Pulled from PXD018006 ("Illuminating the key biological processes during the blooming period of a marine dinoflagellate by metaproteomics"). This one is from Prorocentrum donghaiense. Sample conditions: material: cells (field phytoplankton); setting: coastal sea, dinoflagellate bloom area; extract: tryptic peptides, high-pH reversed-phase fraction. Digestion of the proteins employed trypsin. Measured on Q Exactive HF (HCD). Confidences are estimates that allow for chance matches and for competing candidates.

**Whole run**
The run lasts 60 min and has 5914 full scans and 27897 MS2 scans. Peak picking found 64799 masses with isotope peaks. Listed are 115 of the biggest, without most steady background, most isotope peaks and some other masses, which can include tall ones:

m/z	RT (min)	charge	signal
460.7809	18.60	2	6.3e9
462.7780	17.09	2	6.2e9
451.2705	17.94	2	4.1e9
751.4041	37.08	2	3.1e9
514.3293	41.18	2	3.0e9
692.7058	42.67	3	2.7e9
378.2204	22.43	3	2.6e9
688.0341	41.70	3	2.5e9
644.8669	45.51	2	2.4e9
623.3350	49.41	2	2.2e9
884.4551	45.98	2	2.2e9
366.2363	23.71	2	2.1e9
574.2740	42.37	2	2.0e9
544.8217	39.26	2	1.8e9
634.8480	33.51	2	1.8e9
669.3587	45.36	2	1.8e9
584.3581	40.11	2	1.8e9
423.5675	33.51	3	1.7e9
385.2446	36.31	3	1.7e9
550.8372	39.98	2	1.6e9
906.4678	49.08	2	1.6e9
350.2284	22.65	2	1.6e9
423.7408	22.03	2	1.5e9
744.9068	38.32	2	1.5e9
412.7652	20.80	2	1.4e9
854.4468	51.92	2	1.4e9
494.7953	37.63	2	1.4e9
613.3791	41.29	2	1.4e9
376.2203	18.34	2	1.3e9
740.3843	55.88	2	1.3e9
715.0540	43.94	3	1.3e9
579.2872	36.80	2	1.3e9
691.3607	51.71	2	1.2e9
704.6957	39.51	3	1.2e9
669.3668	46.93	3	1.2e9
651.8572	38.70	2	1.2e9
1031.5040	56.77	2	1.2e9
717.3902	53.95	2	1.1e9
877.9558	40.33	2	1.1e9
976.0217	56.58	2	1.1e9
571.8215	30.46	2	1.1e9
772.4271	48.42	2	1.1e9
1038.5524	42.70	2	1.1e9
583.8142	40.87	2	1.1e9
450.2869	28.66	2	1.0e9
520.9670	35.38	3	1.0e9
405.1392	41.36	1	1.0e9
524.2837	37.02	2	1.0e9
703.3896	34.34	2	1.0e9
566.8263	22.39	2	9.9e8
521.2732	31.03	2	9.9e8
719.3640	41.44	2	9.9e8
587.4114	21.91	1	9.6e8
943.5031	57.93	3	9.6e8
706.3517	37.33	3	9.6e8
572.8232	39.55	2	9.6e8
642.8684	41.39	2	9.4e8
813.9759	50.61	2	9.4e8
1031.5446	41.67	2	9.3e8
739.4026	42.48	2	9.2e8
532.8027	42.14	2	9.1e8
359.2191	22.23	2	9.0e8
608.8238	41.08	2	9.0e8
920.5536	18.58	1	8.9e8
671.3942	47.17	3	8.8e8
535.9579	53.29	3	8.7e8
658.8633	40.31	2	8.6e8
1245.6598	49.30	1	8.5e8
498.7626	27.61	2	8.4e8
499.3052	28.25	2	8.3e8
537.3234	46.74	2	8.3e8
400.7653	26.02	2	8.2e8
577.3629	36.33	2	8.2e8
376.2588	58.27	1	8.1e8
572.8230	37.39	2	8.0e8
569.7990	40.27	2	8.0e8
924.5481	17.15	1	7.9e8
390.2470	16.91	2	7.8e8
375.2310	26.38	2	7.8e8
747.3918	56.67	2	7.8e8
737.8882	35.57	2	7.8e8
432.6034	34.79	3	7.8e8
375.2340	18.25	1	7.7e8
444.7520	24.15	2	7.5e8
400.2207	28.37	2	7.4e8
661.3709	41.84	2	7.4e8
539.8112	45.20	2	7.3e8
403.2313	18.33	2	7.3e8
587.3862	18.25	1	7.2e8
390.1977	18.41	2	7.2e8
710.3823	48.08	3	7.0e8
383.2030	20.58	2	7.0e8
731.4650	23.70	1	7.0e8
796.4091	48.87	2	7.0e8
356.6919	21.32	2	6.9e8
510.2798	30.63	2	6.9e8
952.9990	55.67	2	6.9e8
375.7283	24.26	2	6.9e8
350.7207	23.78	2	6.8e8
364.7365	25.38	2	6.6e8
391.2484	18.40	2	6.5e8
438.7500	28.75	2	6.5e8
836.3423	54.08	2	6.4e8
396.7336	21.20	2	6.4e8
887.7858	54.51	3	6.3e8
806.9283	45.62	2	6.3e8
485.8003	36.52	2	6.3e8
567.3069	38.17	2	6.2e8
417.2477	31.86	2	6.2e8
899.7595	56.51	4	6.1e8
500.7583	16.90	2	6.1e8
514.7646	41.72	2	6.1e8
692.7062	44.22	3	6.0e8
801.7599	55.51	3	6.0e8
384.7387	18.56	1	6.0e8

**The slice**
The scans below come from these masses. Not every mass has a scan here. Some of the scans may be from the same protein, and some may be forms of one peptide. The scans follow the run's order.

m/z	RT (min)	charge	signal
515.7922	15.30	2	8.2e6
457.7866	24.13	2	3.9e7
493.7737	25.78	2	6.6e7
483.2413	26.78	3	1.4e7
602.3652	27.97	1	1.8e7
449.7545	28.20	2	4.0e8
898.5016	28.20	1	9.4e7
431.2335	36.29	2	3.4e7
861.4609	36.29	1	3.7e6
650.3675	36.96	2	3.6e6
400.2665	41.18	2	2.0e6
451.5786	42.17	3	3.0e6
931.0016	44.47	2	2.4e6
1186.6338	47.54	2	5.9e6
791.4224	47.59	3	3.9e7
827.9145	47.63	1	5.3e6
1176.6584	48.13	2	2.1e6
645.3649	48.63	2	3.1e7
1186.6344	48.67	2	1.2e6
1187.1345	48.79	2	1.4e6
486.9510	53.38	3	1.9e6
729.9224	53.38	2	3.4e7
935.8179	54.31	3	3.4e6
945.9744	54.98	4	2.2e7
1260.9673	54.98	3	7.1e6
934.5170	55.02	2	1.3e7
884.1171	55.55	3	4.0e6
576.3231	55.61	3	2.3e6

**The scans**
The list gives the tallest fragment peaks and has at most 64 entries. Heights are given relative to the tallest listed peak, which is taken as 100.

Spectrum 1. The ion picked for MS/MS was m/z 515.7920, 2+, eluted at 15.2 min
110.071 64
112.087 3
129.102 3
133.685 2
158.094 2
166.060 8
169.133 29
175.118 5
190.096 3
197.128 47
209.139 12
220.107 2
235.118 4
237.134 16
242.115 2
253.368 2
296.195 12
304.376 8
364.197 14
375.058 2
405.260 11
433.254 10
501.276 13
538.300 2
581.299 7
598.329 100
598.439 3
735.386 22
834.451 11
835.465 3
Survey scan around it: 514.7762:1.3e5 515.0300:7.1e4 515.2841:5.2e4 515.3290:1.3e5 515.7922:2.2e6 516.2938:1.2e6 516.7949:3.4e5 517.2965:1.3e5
Annotated peaks: {"175.118": "y1 +R", "501.276": "y4 +PTQ", "598.329": "y5 +P", "735.386": "y6 +H", "834.451": "y7 +V", "197.128": "b2 +PV", "296.195": "b3 +V", "433.254": "b4 +H", "158.094": "y1-17", "581.299": "y5-17", "169.133": "a2", "405.260": "a4", "209.139": "internal-VH-28", "235.118": "internal-HP", "237.134": "internal-VH", "110.071": "imm. H", "112.087": "imm. R-17"}
First choice: PVVHPPTQR, 99%
Source protein: 60S ribosomal protein L13 (PCOR1329_LOCUS23270, A0ABN9RSD9, Prorocentrum cordatum)

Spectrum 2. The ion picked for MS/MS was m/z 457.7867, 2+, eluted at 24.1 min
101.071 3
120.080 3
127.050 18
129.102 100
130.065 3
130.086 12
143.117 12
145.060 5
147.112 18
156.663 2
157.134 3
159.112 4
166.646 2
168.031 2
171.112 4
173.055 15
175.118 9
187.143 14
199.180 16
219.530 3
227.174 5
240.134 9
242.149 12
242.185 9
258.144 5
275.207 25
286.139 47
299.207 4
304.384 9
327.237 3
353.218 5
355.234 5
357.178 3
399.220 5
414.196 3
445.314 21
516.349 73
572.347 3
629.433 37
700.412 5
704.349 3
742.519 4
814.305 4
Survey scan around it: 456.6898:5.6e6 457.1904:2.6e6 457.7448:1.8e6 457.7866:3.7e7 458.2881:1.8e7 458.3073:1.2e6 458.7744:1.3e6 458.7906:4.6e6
Annotated peaks: {"147.112": "y1 +K", "275.207": "y2 +K", "445.314": "y4 +GL", "516.349": "y5 +A", "629.433": "y6 +I", "742.519": "y7 +L", "173.055": "b2 +GD", "286.139": "b3 +L", "399.220": "b4 +I", "129.102": "y1-18", "130.086": "y1-17", "145.060": "a2", "258.144": "a3", "143.117": "internal-GL-28", "171.112": "internal-GL", "199.180": "internal-LI-28", "227.174": "internal-LI", "242.149": "internal-IAG", "242.185": "internal-LK", "299.207": "internal-GLK", "355.234": "internal-LIAG"}
First choice: GDLIAGLKK, 99%
Source protein: CCHC-type domain-containing protein (PCOR1329_LOCUS38709, A0ABN9TGF5, Prorocentrum cordatum)

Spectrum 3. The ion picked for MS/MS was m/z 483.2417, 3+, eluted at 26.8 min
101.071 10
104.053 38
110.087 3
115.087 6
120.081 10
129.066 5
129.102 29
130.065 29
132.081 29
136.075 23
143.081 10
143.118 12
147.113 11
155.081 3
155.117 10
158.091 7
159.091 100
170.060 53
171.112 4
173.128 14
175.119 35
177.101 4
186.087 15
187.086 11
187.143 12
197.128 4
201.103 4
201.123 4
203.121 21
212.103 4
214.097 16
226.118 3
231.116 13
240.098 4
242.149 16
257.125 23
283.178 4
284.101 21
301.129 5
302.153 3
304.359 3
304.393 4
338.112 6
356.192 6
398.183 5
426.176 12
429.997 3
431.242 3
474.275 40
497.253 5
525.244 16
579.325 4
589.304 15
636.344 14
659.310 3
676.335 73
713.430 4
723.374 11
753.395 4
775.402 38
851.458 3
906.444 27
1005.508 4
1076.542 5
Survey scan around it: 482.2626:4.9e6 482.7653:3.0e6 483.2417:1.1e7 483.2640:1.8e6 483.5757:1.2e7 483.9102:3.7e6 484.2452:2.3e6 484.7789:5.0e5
Annotated peaks: {"175.119": "y1 +R", "474.275": "y4 +GNK", "589.304": "y5 +D", "676.335": "y6 +S", "775.402": "y7 +V", "906.444": "y8 +M", "1005.508": "y9 +V", "1076.542": "y10 +A", "301.129": "b2 +WN", "158.091": "y1-17", "659.310": "y6-17", "284.101": "b2-17", "426.176": "b4-17", "525.244": "b5-17", "115.087": "internal-AA-28", "143.081": "internal-AA", "143.118": "internal-AV-28", "171.112": "internal-AV", "186.087": "internal-NA", "203.121": "internal-VM-28", "231.116": "internal-VM", "242.149": "internal-AAV", "257.125": "internal-NAA", "302.153": "internal-AVM", "356.192": "internal-NAAV", "104.053": "imm. M", "159.091": "imm. W"}
First choice: WNAAVMVSDGNKR, 99%
Source protein: EF-hand domain-containing protein (PCOR1329_LOCUS7427, A0ABN9Q086, Prorocentrum cordatum)

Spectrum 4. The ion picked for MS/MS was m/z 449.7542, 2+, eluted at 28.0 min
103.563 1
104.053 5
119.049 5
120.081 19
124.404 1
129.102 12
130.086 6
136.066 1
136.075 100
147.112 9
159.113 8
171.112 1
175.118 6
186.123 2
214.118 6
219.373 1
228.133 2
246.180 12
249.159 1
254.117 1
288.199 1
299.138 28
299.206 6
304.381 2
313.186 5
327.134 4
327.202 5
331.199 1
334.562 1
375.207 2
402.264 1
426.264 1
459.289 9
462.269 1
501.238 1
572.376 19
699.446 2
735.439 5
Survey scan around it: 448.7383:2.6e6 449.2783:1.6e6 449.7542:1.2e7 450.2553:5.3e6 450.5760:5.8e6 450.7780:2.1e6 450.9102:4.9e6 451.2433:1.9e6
Annotated peaks: {"147.112": "y1 +K", "246.180": "y2 +V", "402.264": "y4 +GV", "459.289": "y5 +G", "572.376": "y6 +I", "735.439": "y7 +Y", "327.134": "b2 +YY", "129.102": "y1-18", "130.086": "y1-17", "299.138": "a2", "171.112": "internal-IG", "214.118": "internal-GGV", "228.133": "internal-IGG", "313.186": "internal-GGVV", "327.202": "internal-IGGV", "136.075": "imm. Y"}
First choice: YYIGGVVK, 99%
Source protein: Uncharacterized protein (PCOR1329_LOCUS42331, A0ABN9TU04, Prorocentrum cordatum)

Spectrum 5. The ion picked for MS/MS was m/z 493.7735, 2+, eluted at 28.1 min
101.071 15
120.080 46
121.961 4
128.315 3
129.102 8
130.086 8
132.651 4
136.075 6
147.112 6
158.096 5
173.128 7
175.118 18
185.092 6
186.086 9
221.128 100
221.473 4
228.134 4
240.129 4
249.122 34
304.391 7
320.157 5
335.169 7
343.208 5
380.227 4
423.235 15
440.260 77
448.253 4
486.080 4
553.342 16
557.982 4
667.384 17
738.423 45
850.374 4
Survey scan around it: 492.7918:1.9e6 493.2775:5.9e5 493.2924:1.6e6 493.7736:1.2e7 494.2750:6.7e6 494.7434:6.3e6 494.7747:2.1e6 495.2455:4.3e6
Annotated peaks: {"175.118": "y1 +R", "343.208": "y3 +PA", "440.260": "y4 +P", "553.342": "y5 +L", "667.384": "y6 +N", "738.423": "y7 +A", "249.122": "b2 +TF", "320.157": "b3 +A", "423.235": "y4-17", "221.128": "a2", "186.086": "internal-AN", "228.134": "internal-NL", "120.080": "imm. F"}
First choice: TFANLPPAR, 99%
Source protein: CCHC-type domain-containing protein (PCOR1329_LOCUS38709, A0ABN9TGF5, Prorocentrum cordatum)

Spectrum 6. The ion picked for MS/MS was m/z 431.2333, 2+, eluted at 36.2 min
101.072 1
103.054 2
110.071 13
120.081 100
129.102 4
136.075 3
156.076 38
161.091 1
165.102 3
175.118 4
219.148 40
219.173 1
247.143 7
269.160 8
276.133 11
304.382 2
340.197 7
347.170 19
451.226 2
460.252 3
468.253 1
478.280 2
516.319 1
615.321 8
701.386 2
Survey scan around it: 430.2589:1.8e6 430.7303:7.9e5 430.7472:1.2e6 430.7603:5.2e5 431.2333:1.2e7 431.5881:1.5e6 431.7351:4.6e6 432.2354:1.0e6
Annotated peaks: {"156.076": "y1 +H", "269.160": "y2 +I", "340.197": "y3 +A", "468.253": "y4 +Q", "615.321": "y5 +F", "247.143": "b2 +FV", "451.226": "y4-17", "219.148": "a2", "276.133": "internal-FQ", "347.170": "internal-FQA", "460.252": "internal-FQAI", "101.072": "imm. Q", "110.071": "imm. H", "120.081": "imm. F"}
First choice: FVFQAIH, 99%
Source protein: CCHC-type domain-containing protein (PCOR1329_LOCUS38709, A0ABN9TGF5, Prorocentrum cordatum)

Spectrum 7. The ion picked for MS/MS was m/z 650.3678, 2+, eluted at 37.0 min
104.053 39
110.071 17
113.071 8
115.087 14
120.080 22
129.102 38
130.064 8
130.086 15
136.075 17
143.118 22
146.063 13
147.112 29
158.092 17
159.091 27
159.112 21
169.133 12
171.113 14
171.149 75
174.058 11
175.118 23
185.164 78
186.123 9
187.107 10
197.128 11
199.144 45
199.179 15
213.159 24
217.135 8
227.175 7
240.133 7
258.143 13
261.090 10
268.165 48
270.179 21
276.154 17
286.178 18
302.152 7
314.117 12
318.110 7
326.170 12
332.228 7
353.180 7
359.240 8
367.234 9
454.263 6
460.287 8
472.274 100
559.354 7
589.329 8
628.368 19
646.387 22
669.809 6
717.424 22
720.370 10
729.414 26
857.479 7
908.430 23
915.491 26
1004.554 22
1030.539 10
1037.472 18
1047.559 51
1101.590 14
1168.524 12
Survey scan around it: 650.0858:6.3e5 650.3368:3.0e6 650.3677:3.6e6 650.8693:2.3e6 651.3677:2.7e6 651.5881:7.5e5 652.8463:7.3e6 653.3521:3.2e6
Annotated peaks: {"147.112": "y1 +K", "276.154": "y2 +E", "472.274": "y4 +PV", "628.368": "y6 +GV", "729.414": "y7 +T", "915.491": "y8 +W", "1101.590": "y10 +SV", "199.144": "b2 +VV", "286.178": "b3 +S", "129.102": "y1-18", "130.086": "y1-17", "258.143": "y2-18", "454.263": "y4-18", "268.165": "b3-18", "367.234": "b4-18", "171.149": "a2", "326.170": "internal-PVE", "159.091": "imm. W"}
First choice: VVSVWTGVPVEK, 99%
Source protein: Clp R domain-containing protein (PCOR1329_LOCUS69694, A0ABN9WV57, Prorocentrum cordatum)

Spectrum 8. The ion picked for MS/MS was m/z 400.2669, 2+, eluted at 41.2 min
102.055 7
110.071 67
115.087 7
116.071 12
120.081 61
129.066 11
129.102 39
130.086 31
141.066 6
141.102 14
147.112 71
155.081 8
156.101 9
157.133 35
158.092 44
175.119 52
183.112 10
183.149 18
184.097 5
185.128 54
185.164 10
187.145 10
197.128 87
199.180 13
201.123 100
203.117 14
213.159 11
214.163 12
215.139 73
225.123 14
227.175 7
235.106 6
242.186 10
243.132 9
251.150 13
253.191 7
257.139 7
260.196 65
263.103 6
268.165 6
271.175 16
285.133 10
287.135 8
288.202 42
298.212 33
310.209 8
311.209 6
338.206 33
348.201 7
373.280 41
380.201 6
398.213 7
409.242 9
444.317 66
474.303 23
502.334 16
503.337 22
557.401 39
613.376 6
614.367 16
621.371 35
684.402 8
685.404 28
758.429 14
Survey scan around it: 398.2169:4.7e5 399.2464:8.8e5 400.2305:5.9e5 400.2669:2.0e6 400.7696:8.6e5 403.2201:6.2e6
Annotated peaks: {"147.112": "y1 +K", "260.196": "y2 +L", "373.280": "y3 +L", "444.317": "y4 +A", "557.401": "y5 +L", "243.132": "b2 +EL", "129.102": "y1-18", "130.086": "y1-17", "242.186": "y2-18", "225.123": "b2-18", "338.206": "b3-18", "409.242": "b4-18", "102.055": "a1", "215.139": "a2", "298.212": "internal-LLA"}
First choice: ELLALLK, 90%
Source protein: Clp R domain-containing protein (PCOR1329_LOCUS69694, A0ABN9WV57, Prorocentrum cordatum)

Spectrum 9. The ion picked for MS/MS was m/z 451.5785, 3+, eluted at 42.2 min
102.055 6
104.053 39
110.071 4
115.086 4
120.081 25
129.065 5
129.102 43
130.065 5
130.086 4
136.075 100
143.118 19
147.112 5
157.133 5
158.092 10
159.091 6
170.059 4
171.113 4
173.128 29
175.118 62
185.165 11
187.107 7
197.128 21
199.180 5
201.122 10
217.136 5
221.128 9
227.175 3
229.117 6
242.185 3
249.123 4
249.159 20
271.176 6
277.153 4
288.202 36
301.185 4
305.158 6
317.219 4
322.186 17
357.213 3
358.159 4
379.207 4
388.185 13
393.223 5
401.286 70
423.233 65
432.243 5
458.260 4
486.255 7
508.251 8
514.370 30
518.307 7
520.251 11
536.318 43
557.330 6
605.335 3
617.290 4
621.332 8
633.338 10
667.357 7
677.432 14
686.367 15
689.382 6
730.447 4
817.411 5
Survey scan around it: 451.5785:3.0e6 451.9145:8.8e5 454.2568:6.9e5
Annotated peaks: {"175.118": "y1 +R", "322.186": "y2 +F", "423.233": "y3 +T", "536.318": "y4 +L", "667.357": "y5 +M", "201.122": "b2 +SL", "557.330": "b5 +KLD", "686.367": "b6 +E", "817.411": "b7 +M", "158.092": "y1-17", "305.158": "y2-17", "518.307": "y4-18", "173.128": "a2", "357.213": "internal-KLD", "358.159": "internal-LDE", "486.255": "internal-KLDE", "102.055": "imm. E", "104.053": "imm. M", "120.081": "imm. F"}
First choice: SLKLDEMLTFR, 99%
Source protein: EF-hand domain-containing protein (PCOR1329_LOCUS7427, A0ABN9Q086, Prorocentrum cordatum)

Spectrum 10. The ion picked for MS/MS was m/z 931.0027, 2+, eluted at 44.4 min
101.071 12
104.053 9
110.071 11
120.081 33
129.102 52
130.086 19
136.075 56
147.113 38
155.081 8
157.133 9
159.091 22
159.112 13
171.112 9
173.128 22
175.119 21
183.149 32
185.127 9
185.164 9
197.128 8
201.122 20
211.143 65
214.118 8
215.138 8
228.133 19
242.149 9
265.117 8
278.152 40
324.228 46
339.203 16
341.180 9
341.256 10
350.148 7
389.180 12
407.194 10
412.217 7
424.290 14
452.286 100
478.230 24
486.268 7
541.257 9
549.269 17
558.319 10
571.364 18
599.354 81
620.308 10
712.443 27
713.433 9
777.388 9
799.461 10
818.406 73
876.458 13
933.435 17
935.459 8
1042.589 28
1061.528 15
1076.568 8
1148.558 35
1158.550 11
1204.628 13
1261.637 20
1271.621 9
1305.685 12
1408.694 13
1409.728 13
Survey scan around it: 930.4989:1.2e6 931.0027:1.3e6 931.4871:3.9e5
Annotated peaks: {"175.119": "y1 +R", "777.388": "y6", "876.458": "y7 +V", "1076.568": "y9 +SI", "1204.628": "y11 +GA", "1305.685": "y12 +T", "201.122": "b2 +SI", "486.268": "y8-18^2", "173.128": "a2", "101.071": "imm. Q", "159.091": "imm. W"}
First choice: SIVQQTGASIVLSSEWR, 50%; or AVAAIM(+15.99)AVVLQQTGVDMK, 10%
Different peptides fit this precursor.
Source protein: Uncharacterized protein (PCOR1329_LOCUS42391, A0ABN9TX52, Prorocentrum cordatum), if the peptide is right

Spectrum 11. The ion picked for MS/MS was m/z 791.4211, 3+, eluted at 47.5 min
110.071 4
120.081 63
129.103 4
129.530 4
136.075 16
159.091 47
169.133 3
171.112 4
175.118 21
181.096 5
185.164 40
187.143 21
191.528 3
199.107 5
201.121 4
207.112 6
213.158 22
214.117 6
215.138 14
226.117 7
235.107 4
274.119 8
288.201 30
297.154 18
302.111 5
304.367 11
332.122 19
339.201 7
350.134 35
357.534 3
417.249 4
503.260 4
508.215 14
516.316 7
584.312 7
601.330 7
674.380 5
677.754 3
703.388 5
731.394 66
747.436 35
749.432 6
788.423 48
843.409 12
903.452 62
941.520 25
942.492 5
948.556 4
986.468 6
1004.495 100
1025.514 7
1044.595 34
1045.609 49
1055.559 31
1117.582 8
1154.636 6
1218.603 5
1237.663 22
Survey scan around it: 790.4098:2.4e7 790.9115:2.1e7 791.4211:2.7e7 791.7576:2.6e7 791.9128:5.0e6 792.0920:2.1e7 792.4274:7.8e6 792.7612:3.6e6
Annotated peaks: {"175.118": "y1 +R", "288.201": "y2 +I", "417.249": "y3 +E", "516.316": "y4 +V", "674.380": "y6 +GT", "788.423": "y8 +GG", "903.452": "y9 +N(+0.98)", "1004.495": "y10 +T", "1117.582": "y11 +I", "213.158": "b2 +LV", "584.312": "b5 +YAH", "731.394": "b6 +F", "941.520": "b8 +PI", "1055.559": "b9 +N", "1154.636": "b10 +V", "1237.663": "b11-18", "185.164": "a2", "703.388": "a6", "187.143": "internal-TI-28", "201.121": "internal-VT", "207.112": "internal-YA-28", "214.117": "internal-NV", "215.138": "internal-TI", "235.107": "internal-YA", "110.071": "imm. H", "120.081": "imm. F", "136.075": "imm. Y"}
First choice: LVYAHFPINVTITN(+0.98)GGGTVEIR, 99%
Source protein: Large ribosomal subunit protein uL6 alpha-beta domain-containing protein (PCOR1329_LOCUS74886, A0ABN9XEK2, Prorocentrum cordatum)

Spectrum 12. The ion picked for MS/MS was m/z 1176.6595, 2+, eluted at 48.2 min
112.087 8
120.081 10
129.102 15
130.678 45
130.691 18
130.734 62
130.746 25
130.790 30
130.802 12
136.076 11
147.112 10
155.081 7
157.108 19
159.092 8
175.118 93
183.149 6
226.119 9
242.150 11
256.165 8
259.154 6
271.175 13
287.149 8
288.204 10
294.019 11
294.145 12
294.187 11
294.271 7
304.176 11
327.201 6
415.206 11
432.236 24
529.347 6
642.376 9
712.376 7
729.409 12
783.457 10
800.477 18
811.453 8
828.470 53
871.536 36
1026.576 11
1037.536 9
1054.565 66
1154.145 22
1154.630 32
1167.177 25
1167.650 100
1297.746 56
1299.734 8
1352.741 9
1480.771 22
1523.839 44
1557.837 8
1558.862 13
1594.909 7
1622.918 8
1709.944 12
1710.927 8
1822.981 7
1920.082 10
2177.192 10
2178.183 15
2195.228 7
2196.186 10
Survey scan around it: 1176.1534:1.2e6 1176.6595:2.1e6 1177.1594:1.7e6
Annotated peaks: {"175.118": "y1 +R", "288.204": "y2 +L", "529.347": "y4 +QI", "871.536": "y7 +QTI", "1297.746": "y11", "1523.839": "y13 +PE", "1622.918": "y14 +V", "1709.944": "y15 +S", "1920.082": "y17 +PI", "2195.228": "y19 +FQ", "304.176": "b2 +RF", "432.236": "b3 +Q", "642.376": "b5 +PI", "729.409": "b6 +S", "828.470": "b7 +V", "1054.565": "b9 +PE", "1480.771": "b13", "1822.981": "b16 +QTI", "2177.192": "b19 +QIL", "157.108": "y1-18", "271.175": "y2-17", "2178.183": "y19-17", "287.149": "b2-17", "415.206": "b3-17", "712.376": "b6-17", "811.453": "b7-17", "1037.536": "b9-17", "800.477": "a7", "1026.576": "a9", "1167.650": "p-17^2", "226.119": "internal-QP", "242.150": "internal-IQ", "112.087": "imm. R-17", "120.081": "imm. F"}
First choice: RFQPISVPEPTVEQTIQILR selected as M+1, 99%
Source protein: Clp R domain-containing protein (PCOR1329_LOCUS69694, A0ABN9WV57, Prorocentrum cordatum)

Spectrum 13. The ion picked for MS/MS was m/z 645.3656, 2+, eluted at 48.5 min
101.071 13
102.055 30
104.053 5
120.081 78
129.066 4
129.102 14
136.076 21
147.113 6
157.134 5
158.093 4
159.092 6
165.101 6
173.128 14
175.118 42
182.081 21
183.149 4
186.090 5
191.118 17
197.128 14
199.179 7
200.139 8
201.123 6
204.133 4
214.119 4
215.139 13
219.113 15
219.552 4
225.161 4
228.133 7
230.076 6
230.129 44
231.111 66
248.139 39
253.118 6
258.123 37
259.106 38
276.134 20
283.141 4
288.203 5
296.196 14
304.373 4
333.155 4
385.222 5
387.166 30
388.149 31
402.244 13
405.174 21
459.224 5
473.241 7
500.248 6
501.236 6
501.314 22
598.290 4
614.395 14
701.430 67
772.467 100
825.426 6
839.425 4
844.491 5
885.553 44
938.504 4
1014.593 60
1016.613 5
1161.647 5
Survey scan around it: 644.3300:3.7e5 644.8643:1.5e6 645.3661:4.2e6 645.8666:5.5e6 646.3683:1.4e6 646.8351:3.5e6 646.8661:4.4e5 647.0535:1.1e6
Annotated peaks: none
First choice: unassigned

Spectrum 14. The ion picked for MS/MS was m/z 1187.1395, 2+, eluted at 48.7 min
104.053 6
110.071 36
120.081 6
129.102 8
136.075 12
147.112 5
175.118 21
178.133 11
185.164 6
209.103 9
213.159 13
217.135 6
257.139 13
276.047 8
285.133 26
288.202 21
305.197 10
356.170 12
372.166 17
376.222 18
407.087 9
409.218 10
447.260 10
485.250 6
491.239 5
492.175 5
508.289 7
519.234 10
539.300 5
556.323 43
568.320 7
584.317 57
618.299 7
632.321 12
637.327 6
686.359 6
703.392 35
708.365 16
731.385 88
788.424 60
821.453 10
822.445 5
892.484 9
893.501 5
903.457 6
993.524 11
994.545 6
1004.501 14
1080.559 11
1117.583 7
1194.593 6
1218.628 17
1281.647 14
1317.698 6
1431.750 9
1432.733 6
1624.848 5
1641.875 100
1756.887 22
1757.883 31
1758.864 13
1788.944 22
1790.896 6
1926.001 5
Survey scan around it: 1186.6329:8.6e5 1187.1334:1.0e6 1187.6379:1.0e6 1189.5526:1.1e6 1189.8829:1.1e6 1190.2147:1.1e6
Annotated peaks: {"175.118": "y1 +R", "288.202": "y2 +I", "788.424": "y8", "903.457": "y9 +N(+0.98)", "1004.501": "y10 +T", "1117.583": "y11 +I", "1218.628": "y12 +T", "1317.698": "y13 +V", "1431.750": "y14 +N", "1788.944": "y17 +FPI", "1926.001": "y18 +H", "1080.559": "y20^2 +YA", "213.159": "b2 +LV", "376.222": "b3 +Y", "447.260": "b4 +A", "584.317": "b5 +H", "731.385": "b6 +F", "1624.848": "b15-17", "185.164": "a2", "556.323": "a5", "703.392": "a6", "209.103": "internal-AH", "257.139": "internal-HF-28", "285.133": "internal-HF", "356.170": "internal-AHF", "372.166": "internal-YAH", "519.234": "internal-YAHF", "110.071": "imm. H", "120.081": "imm. F", "136.075": "imm. Y"}
First choice: LVYAHFPINVTITN(+0.98)GGGTVEIR selected as M+1, 90%
Source protein: Large ribosomal subunit protein uL6 alpha-beta domain-containing protein (PCOR1329_LOCUS74886, A0ABN9XEK2, Prorocentrum cordatum)

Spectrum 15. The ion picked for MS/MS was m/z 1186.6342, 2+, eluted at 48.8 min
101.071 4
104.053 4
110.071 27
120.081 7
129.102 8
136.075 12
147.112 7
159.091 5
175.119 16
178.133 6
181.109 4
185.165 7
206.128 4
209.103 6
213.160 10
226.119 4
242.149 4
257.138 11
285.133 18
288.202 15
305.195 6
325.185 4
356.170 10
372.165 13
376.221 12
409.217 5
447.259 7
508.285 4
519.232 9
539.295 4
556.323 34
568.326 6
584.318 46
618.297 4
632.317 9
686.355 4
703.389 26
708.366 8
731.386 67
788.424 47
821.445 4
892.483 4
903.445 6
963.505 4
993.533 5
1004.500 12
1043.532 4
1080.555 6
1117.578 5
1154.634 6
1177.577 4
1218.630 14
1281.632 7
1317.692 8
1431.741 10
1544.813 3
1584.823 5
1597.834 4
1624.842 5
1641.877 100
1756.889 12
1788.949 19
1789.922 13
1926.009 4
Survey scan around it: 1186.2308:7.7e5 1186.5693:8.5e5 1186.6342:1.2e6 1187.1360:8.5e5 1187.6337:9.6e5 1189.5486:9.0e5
The same neutral mass as scan 11, at another charge. Recurring here: that scan's b6, b10, y1, y2, y8, y9, y10 and y11.
Annotated peaks: {"175.119": "y1 +R", "288.202": "y2 +I", "788.424": "y8", "903.445": "y9 +N(+0.98)", "1004.500": "y10 +T", "1117.578": "y11 +I", "1218.630": "y12 +T", "1317.692": "y13 +V", "1431.741": "y14 +N", "1544.813": "y15 +I", "1788.949": "y17 +FP", "1926.009": "y18 +H", "963.505": "y18^2", "1080.555": "y20^2 +YA", "213.160": "b2 +LV", "376.221": "b3 +Y", "447.259": "b4 +A", "584.318": "b5 +H", "731.386": "b6 +F", "1154.634": "b10", "1584.823": "b14", "1641.877": "b15 +G", "1624.842": "b15-17", "185.165": "a2", "556.323": "a5", "703.389": "a6", "181.109": "internal-AH-28", "209.103": "internal-AH", "257.138": "internal-HF-28", "285.133": "internal-HF", "325.185": "internal-PIN", "356.170": "internal-AHF", "372.165": "internal-YAH", "519.232": "internal-YAHF", "110.071": "imm. H", "120.081": "imm. F", "136.075": "imm. Y"}
First choice: LVYAHFPINVTITN(+0.98)GGGTVEIR, 99%
Source protein: Large ribosomal subunit protein uL6 alpha-beta domain-containing protein (PCOR1329_LOCUS74886, A0ABN9XEK2, Prorocentrum cordatum)

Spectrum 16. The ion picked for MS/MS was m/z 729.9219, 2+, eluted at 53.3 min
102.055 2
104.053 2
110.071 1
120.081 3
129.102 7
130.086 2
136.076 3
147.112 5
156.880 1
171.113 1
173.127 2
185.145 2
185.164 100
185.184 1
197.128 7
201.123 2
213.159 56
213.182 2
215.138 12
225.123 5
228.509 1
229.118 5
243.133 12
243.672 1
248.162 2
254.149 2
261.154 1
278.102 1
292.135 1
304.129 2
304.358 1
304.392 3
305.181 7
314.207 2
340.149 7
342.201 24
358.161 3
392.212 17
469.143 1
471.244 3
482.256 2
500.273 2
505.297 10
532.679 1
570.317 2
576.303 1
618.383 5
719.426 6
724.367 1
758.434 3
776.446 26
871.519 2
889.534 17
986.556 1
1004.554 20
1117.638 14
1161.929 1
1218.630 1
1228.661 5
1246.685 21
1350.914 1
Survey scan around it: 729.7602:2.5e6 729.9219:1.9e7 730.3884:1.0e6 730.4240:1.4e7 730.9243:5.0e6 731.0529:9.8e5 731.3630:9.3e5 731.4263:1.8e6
Annotated peaks: {"147.112": "y1 +K", "248.162": "y2 +T", "305.181": "y3 +G", "392.212": "y4 +S", "505.297": "y5 +L", "618.383": "y6 +L", "719.426": "y7 +T", "776.446": "y8 +G", "889.534": "y9 +L", "1004.554": "y10 +D", "1117.638": "y11 +L", "1246.685": "y12 +E", "213.159": "b2 +VI", "342.201": "b3 +E", "570.317": "b5 +LD", "129.102": "y1-18", "130.086": "y1-17", "758.434": "y8-18", "871.519": "y9-18", "986.556": "y10-18", "1228.661": "y12-18", "185.164": "a2", "314.207": "a3", "171.113": "internal-LG", "173.127": "internal-LS-28", "197.128": "internal-TL-18", "201.123": "internal-LS", "215.138": "internal-TL", "225.123": "internal-IE-18", "229.118": "internal-LD", "243.133": "internal-IE", "340.149": "internal-ELD-18", "358.161": "internal-ELD", "471.244": "internal-IELD", "102.055": "imm. E"}
First choice: VIELDLGTLLSGTK, 99%
Source protein: Clp R domain-containing protein (PCOR1329_LOCUS69694, A0ABN9WV57, Prorocentrum cordatum)

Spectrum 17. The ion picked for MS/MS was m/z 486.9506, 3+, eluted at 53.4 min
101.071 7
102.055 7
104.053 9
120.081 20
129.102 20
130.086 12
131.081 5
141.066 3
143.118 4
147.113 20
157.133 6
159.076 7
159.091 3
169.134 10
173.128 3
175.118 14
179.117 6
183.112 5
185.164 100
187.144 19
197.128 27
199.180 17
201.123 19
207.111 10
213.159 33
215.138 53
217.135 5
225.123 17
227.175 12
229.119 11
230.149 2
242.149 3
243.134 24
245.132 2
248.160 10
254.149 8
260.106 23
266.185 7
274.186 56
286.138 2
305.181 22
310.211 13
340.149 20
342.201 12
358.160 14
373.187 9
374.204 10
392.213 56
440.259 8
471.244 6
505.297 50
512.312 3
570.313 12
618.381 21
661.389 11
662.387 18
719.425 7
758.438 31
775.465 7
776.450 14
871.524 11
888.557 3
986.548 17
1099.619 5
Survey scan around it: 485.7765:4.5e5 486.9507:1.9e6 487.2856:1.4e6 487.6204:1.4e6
Same neutral mass as scan 16, in a different charge state and at about the same time. Recurring here: scan 16's y1, y2, y3, y4, y5, y6, y7 and y8.
Annotated peaks: {"147.113": "y1 +K", "248.160": "y2 +T", "305.181": "y3 +G", "392.213": "y4 +S", "505.297": "y5 +L", "618.381": "y6 +L", "719.425": "y7 +T", "776.450": "y8 +G", "213.159": "b2 +VI", "342.201": "b3 +E", "570.313": "b5 +LD", "129.102": "y1-18", "130.086": "y1-17", "230.149": "y2-18", "374.204": "y4-18", "758.438": "y8-18", "871.524": "y9-18", "986.548": "y10-18", "185.164": "a2", "131.081": "internal-GT-28", "141.066": "internal-GT-18", "159.076": "internal-GT", "173.128": "internal-LS-28", "183.112": "internal-LS-18", "187.144": "internal-TL-28", "197.128": "internal-TL-18", "199.180": "internal-LL-28", "201.123": "internal-LS", "215.138": "internal-TL", "225.123": "internal-IE-18", "227.175": "internal-LL", "229.119": "internal-LD", "243.134": "internal-IE", "286.138": "internal-DLG", "340.149": "internal-ELD-18", "358.160": "internal-ELD", "471.244": "internal-IELD", "102.055": "imm. E"}
First choice: VIELDLGTLLSGTK, 99%
Source protein: Clp R domain-containing protein (PCOR1329_LOCUS69694, A0ABN9WV57, Prorocentrum cordatum)

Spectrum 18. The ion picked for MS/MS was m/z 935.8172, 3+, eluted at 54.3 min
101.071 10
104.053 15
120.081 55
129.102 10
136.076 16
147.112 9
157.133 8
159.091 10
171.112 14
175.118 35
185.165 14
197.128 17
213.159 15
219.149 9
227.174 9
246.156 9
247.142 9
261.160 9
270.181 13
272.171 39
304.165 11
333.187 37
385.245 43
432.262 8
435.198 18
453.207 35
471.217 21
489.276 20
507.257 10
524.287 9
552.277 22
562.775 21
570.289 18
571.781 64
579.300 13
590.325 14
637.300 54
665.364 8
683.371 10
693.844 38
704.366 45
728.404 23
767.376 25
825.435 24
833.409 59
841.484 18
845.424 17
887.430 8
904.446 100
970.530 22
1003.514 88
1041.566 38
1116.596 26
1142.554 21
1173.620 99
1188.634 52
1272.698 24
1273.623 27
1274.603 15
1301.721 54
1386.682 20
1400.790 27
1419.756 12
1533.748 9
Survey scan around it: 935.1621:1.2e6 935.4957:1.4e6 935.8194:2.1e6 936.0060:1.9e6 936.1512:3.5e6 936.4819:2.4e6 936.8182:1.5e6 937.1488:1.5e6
Annotated peaks: {"175.118": "y1 +R", "246.156": "y2 +A", "333.187": "y3 +S", "489.276": "y5 +GV", "590.325": "y6 +T", "704.366": "y7 +N", "833.409": "y8 +E", "904.446": "y9 +A", "1003.514": "y10 +V", "1116.596": "y11 +I", "1173.620": "y12 +G", "1272.698": "y13 +V", "1419.756": "y14 +F", "579.300": "b5", "825.435": "b7 +FV", "507.257": "b9^2 +ST", "1142.554": "b10 +E", "571.781": "b10^2", "637.300": "b11^2 +M", "1386.682": "b12 +L", "693.844": "b12^2", "1533.748": "b13 +F", "767.376": "b13^2", "845.424": "b15^2 +VG", "562.775": "b10-18^2", "171.112": "internal-LG", "185.165": "internal-IV-28", "213.159": "internal-IV", "219.149": "internal-FV-28", "247.142": "internal-FV", "261.160": "internal-LF", "270.181": "internal-VGI", "304.165": "internal-FVG", "104.053": "imm. M", "120.081": "imm. F"}
First choice: RLGHDFVSTEMLFVGIVAENTGVSAR, 99%
Source protein: Clp R domain-containing protein (PCOR1329_LOCUS69694, A0ABN9WV57, Prorocentrum cordatum)

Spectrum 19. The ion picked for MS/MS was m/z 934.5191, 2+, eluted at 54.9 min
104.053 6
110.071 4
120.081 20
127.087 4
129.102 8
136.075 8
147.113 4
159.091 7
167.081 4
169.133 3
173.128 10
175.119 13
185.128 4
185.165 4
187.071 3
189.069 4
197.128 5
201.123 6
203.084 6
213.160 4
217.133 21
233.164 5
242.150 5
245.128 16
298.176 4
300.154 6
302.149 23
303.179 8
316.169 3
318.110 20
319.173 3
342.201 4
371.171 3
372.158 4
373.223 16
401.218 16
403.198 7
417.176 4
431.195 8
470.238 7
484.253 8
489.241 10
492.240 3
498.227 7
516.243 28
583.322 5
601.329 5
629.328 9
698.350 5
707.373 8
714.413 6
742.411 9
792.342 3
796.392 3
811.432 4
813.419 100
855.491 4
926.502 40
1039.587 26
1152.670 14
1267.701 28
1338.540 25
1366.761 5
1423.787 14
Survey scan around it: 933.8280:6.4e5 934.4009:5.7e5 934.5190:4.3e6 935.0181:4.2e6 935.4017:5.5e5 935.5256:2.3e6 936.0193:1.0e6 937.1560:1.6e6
Annotated peaks: {"175.119": "y1 +R", "303.179": "y3 +GA", "489.241": "y5 +GE", "813.419": "y8 +PQV", "926.502": "y9 +L", "1039.587": "y10 +L", "1267.701": "y12 +DL", "1366.761": "y13 +V", "1423.787": "y14 +G", "201.123": "b2 +SL", "298.176": "b3 +P", "601.329": "b6 +FGV", "1152.670": "b11", "796.392": "y8-17", "484.253": "b5-18", "583.322": "b6-18", "698.350": "b7-18", "811.432": "b8-18", "173.128": "a2", "187.071": "internal-GE", "217.133": "internal-PF-28", "245.128": "internal-PF", "302.149": "internal-PFG", "342.201": "internal-DLL", "401.218": "internal-PFGV", "516.243": "internal-PFGVD", "629.328": "internal-PFGVDL", "120.081": "imm. F"}
First choice: SLPFGVDLLLPQVGEGAR, 99%
Source protein: Nitronate monooxygenase domain-containing protein (PCOR1329_LOCUS76413, A0ABN9XG45, Prorocentrum cordatum)

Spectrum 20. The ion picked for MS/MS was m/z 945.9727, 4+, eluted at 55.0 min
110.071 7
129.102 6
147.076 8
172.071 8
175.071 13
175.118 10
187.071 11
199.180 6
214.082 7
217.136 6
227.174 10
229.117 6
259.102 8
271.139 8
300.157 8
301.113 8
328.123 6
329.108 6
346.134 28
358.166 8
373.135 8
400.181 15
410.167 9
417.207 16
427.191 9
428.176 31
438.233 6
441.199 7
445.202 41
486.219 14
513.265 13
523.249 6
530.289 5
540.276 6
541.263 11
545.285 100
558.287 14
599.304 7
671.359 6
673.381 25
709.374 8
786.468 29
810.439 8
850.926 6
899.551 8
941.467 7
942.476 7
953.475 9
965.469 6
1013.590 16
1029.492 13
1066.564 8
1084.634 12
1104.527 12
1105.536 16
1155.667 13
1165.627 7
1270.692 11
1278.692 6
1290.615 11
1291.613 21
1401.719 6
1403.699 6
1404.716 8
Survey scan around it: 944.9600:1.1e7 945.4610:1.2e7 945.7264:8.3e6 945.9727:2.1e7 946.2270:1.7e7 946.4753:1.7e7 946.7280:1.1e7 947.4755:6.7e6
Annotated peaks: {"175.118": "y1 +R", "545.285": "y5", "673.381": "y6 +K", "786.468": "y7 +L", "899.551": "y8 +I", "1013.590": "y9 +N", "1084.634": "y10 +A", "1155.667": "y11 +A", "1270.692": "y12 +D", "1401.719": "y13 +M", "850.926": "y18^2", "965.469": "y21^2 +GGD", "1029.492": "y23^2 +GA", "175.071": "b2 +SS", "346.134": "b4 +GN", "445.202": "b5 +V", "558.287": "b6 +I", "214.082": "b3-18", "328.123": "b4-18", "329.108": "b4-17", "427.191": "b5-18", "428.176": "b5-17", "540.276": "b6-18", "541.263": "b6-17", "147.076": "a2", "417.207": "a5", "530.289": "a6", "941.467": "p-17^4", "172.071": "internal-GN", "187.071": "internal-DA", "199.180": "internal-IL-28", "227.174": "internal-IL", "229.117": "internal-ID", "259.102": "internal-SGN", "271.139": "internal-GNV", "301.113": "internal-AGGD", "110.071": "imm. H"}
First choice: SSGNVILMIDEIHTLVGAGGDGGGGAMDAANILKPAMAR selected as M+1, 90%
Source protein: Clp R domain-containing protein (PCOR1329_LOCUS69694, A0ABN9WV57, Prorocentrum cordatum)

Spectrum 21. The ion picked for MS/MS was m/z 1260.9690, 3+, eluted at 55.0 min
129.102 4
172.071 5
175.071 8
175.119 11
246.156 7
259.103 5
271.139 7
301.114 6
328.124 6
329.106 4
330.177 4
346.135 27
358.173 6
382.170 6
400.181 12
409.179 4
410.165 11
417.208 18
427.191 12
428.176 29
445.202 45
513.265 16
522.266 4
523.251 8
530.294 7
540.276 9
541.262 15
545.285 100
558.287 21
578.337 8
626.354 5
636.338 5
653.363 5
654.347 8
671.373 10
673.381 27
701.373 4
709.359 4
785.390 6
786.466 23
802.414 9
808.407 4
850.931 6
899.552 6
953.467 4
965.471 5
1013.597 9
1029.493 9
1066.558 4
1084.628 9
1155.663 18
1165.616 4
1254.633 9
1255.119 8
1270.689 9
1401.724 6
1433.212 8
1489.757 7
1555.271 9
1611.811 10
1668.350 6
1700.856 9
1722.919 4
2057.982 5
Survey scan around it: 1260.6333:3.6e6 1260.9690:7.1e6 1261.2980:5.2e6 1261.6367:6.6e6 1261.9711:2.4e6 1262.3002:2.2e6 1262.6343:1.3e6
Annotated peaks: {"175.119": "y1 +R", "246.156": "y2 +A", "545.285": "y5 +PAM", "673.381": "y6 +K", "786.466": "y7 +L", "899.552": "y8 +I", "1013.597": "y9 +N", "1084.628": "y10 +A", "1155.663": "y11 +A", "578.337": "y11^2", "1270.689": "y12 +D", "1401.724": "y13 +M", "701.373": "y13^2", "1700.856": "y18", "850.931": "y18^2", "965.471": "y21^2 +GGD", "2057.982": "y23 +GA", "1029.493": "y23^2", "1254.633": "y27^2", "1433.212": "y30^2 +DEI", "1489.757": "y31^2 +I", "1555.271": "y32^2 +M", "1611.811": "y33^2 +L", "1668.350": "y34^2 +I", "175.071": "b2 +SS", "346.135": "b4 +GN", "445.202": "b5 +V", "558.287": "b6 +I", "671.373": "b7 +L", "802.414": "b8 +M", "1722.919": "b16", "328.124": "b4-18", "329.106": "b4-17", "427.191": "b5-18", "428.176": "b5-17", "540.276": "b6-18", "541.262": "b6-17", "653.363": "b7-18", "654.347": "b7-17", "785.390": "b8-17", "417.208": "a5", "530.294": "a6", "172.071": "internal-GN", "259.103": "internal-SGN", "271.139": "internal-GNV", "301.114": "internal-AGGD", "358.173": "internal-SGNV"}
First choice: SSGNVILMIDEIHTLVGAGGDGGGGAMDAANILKPAMAR selected as M+1, 99%
Source protein: Clp R domain-containing protein (PCOR1329_LOCUS69694, A0ABN9WV57, Prorocentrum cordatum)

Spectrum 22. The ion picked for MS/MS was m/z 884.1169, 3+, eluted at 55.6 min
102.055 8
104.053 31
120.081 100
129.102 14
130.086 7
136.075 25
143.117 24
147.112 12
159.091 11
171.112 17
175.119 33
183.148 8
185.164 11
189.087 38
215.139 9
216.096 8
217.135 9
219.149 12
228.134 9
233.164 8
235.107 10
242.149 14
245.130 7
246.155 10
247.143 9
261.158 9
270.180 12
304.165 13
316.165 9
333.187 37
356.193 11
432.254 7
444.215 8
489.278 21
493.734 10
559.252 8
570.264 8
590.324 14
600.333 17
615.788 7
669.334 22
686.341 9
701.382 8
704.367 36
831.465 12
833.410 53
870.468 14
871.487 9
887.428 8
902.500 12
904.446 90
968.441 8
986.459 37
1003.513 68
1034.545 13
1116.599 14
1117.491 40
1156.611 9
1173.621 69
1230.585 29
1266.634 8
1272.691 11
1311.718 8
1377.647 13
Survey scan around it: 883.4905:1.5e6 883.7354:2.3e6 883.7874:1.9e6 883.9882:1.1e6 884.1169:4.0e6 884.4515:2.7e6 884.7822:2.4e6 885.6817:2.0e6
Annotated peaks: {"175.119": "y1 +R", "246.155": "y2 +A", "333.187": "y3 +S", "432.254": "y4 +V", "489.278": "y5 +G", "590.324": "y6 +T", "704.367": "y7 +N", "833.410": "y8 +E", "904.446": "y9 +A", "1003.513": "y10 +V", "1116.599": "y11 +I", "1173.621": "y12 +G", "1272.691": "y13 +V", "171.112": "b2 +LG", "570.264": "b5 +HDF", "669.334": "b6 +V", "986.459": "b9 +STE", "493.734": "b9^2", "1117.491": "b10 +M", "559.252": "b10^2", "1230.585": "b11 +L", "615.788": "b11^2", "1377.647": "b12 +F", "316.165": "y3-17", "887.428": "y9-17", "444.215": "y9-17^2", "701.382": "y14-18^2", "968.441": "b9-18", "143.117": "a2", "189.087": "internal-ST", "216.096": "internal-NT", "217.135": "internal-ML-28", "219.149": "internal-FV-28", "233.164": "internal-LF-28", "245.130": "internal-ML", "247.143": "internal-FV", "261.158": "internal-LF", "270.180": "internal-VGI", "304.165": "internal-FVG", "102.055": "imm. E", "104.053": "imm. M", "120.081": "imm. F"}
First choice: LGHDFVSTEMLFVGIVAENTGVSAR selected as M+1, 99%
Source protein: Clp R domain-containing protein (PCOR1329_LOCUS69694, A0ABN9WV57, Prorocentrum cordatum)

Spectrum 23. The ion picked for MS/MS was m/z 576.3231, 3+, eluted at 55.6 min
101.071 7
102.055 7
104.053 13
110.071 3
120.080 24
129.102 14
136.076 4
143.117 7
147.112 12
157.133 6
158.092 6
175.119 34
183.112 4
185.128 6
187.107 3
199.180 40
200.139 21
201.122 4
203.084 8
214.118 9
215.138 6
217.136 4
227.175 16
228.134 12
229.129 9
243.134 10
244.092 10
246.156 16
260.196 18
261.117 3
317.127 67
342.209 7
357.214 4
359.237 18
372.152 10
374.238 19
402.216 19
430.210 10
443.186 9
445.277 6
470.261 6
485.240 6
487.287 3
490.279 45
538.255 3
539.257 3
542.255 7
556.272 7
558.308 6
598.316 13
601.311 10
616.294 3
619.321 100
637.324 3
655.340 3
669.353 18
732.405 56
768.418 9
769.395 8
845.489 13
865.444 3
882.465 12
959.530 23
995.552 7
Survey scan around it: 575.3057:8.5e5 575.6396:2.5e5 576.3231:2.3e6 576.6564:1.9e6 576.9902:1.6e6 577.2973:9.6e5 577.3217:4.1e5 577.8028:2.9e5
Annotated peaks: {"175.119": "y1 +R", "246.156": "y2 +A", "359.237": "y3 +L", "490.279": "y4 +M", "619.321": "y5 +E", "732.405": "y6 +L", "845.489": "y7 +L", "959.530": "y8 +N", "227.175": "b2 +II", "470.261": "b4 +DQ", "598.316": "b5 +Q", "669.353": "b6 +A", "768.418": "b7 +V", "882.465": "b8 +N", "995.552": "b9 +L", "158.092": "y1-17", "229.129": "y2-17", "601.311": "y5-18", "865.444": "b8-17", "199.180": "a2", "157.133": "internal-LA-28", "185.128": "internal-LA", "200.139": "internal-NL-28", "214.118": "internal-VN", "215.138": "internal-LE-28", "228.134": "internal-NL", "243.134": "internal-LE", "244.092": "internal-DQ", "372.152": "internal-DQQ", "443.186": "internal-DQQA", "101.071": "imm. Q", "102.055": "imm. E", "104.053": "imm. M"}
First choice: IIDQQAVNLLEMLAR, 99%
Source protein: Guanylate-binding protein N-terminal domain-containing protein (PCOR1329_LOCUS47672, A0ABN9UDM8, Prorocentrum cordatum)

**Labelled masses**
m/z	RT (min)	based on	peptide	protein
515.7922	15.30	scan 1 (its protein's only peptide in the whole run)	PVVHPPTQR	60S ribosomal protein L13 (A0ABN9RSD9) (rests on one peptide)
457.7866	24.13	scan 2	GDLIAGLKK	CCHC-type domain-containing protein (A0ABN9TGF5)
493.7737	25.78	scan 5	TFANLPPAR	CCHC-type domain-containing protein (A0ABN9TGF5)
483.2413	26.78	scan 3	WNAAVMVSDGNKR	EF-hand domain-containing protein (A0ABN9Q086)
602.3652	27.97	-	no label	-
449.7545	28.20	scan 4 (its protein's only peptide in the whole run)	YYIGGVVK	Uncharacterized protein (A0ABN9TU04) (rests on one peptide)
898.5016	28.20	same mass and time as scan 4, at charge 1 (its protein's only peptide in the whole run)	YYIGGVVK	Uncharacterized protein (A0ABN9TU04) (rests on one peptide)
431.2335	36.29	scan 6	FVFQAIH	CCHC-type domain-containing protein (A0ABN9TGF5)
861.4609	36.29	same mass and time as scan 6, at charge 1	FVFQAIH	CCHC-type domain-containing protein (A0ABN9TGF5)
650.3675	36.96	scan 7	VVSVWTGVPVEK	Clp R domain-containing protein (A0ABN9WV57)
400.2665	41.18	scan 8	ELLALLK	Clp R domain-containing protein (A0ABN9WV57)
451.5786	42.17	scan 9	SLKLDEMLTFR	EF-hand domain-containing protein (A0ABN9Q086)
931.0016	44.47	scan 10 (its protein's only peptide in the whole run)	SIVQQTGASIVLSSEWR (only a guess)	Uncharacterized protein (A0ABN9TX52), if the peptide is right (rests on one peptide)
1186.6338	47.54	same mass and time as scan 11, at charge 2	LVYAHFPINVTITN(+0.98)GGGTVEIR	Large ribosomal subunit protein uL6 alpha-beta domain-containing protein (A0ABN9XEK2)
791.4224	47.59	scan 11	LVYAHFPINVTITN(+0.98)GGGTVEIR	Large ribosomal subunit protein uL6 alpha-beta domain-containing protein (A0ABN9XEK2)
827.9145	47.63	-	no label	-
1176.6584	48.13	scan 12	RFQPISVPEPTVEQTIQILR selected as M+1	Clp R domain-containing protein (A0ABN9WV57)
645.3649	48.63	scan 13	no label	-
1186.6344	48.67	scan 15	LVYAHFPINVTITN(+0.98)GGGTVEIR	Large ribosomal subunit protein uL6 alpha-beta domain-containing protein (A0ABN9XEK2)
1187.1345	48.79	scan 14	LVYAHFPINVTITN(+0.98)GGGTVEIR selected as M+1	Large ribosomal subunit protein uL6 alpha-beta domain-containing protein (A0ABN9XEK2)
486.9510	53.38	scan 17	VIELDLGTLLSGTK	Clp R domain-containing protein (A0ABN9WV57)
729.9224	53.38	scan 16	VIELDLGTLLSGTK	Clp R domain-containing protein (A0ABN9WV57)
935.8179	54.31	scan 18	RLGHDFVSTEMLFVGIVAENTGVSAR	Clp R domain-containing protein (A0ABN9WV57)
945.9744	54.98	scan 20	SSGNVILMIDEIHTLVGAGGDGGGGAMDAANILKPAMAR selected as M+1	Clp R domain-containing protein (A0ABN9WV57)
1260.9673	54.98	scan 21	SSGNVILMIDEIHTLVGAGGDGGGGAMDAANILKPAMAR selected as M+1	Clp R domain-containing protein (A0ABN9WV57)
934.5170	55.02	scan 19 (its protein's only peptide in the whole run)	SLPFGVDLLLPQVGEGAR	Nitronate monooxygenase domain-containing protein (A0ABN9XG45) (rests on one peptide)
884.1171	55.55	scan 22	LGHDFVSTEMLFVGIVAENTGVSAR selected as M+1	Clp R domain-containing protein (A0ABN9WV57)
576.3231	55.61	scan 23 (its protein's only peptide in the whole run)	IIDQQAVNLLEMLAR	Guanylate-binding protein N-terminal domain-containing protein (A0ABN9UDM8) (rests on one peptide)

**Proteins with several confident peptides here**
- Scans 2, 5 and 6: 3 peptides of CCHC-type domain-containing protein (PCOR1329_LOCUS38709, A0ABN9TGF5, Prorocentrum cordatum). These scans cover residues 1369-1377, 1580-1586 and 1776-1784 of its 1798 residues.
- Scans 3 and 9: 2 peptides of EF-hand domain-containing protein (PCOR1329_LOCUS7427, A0ABN9Q086, Prorocentrum cordatum). These scans cover residues 287-299 and 616-626 of its 912 residues.
- Scans 7, 8, 12, 16, 17, 18, 20, 21 and 22: 7 peptides of Clp R domain-containing protein (PCOR1329_LOCUS69694, A0ABN9WV57, Prorocentrum cordatum). These scans cover residues 70-95, 295-308, 326-364, 391-410, 512-518 and 572-583 of its 629 residues.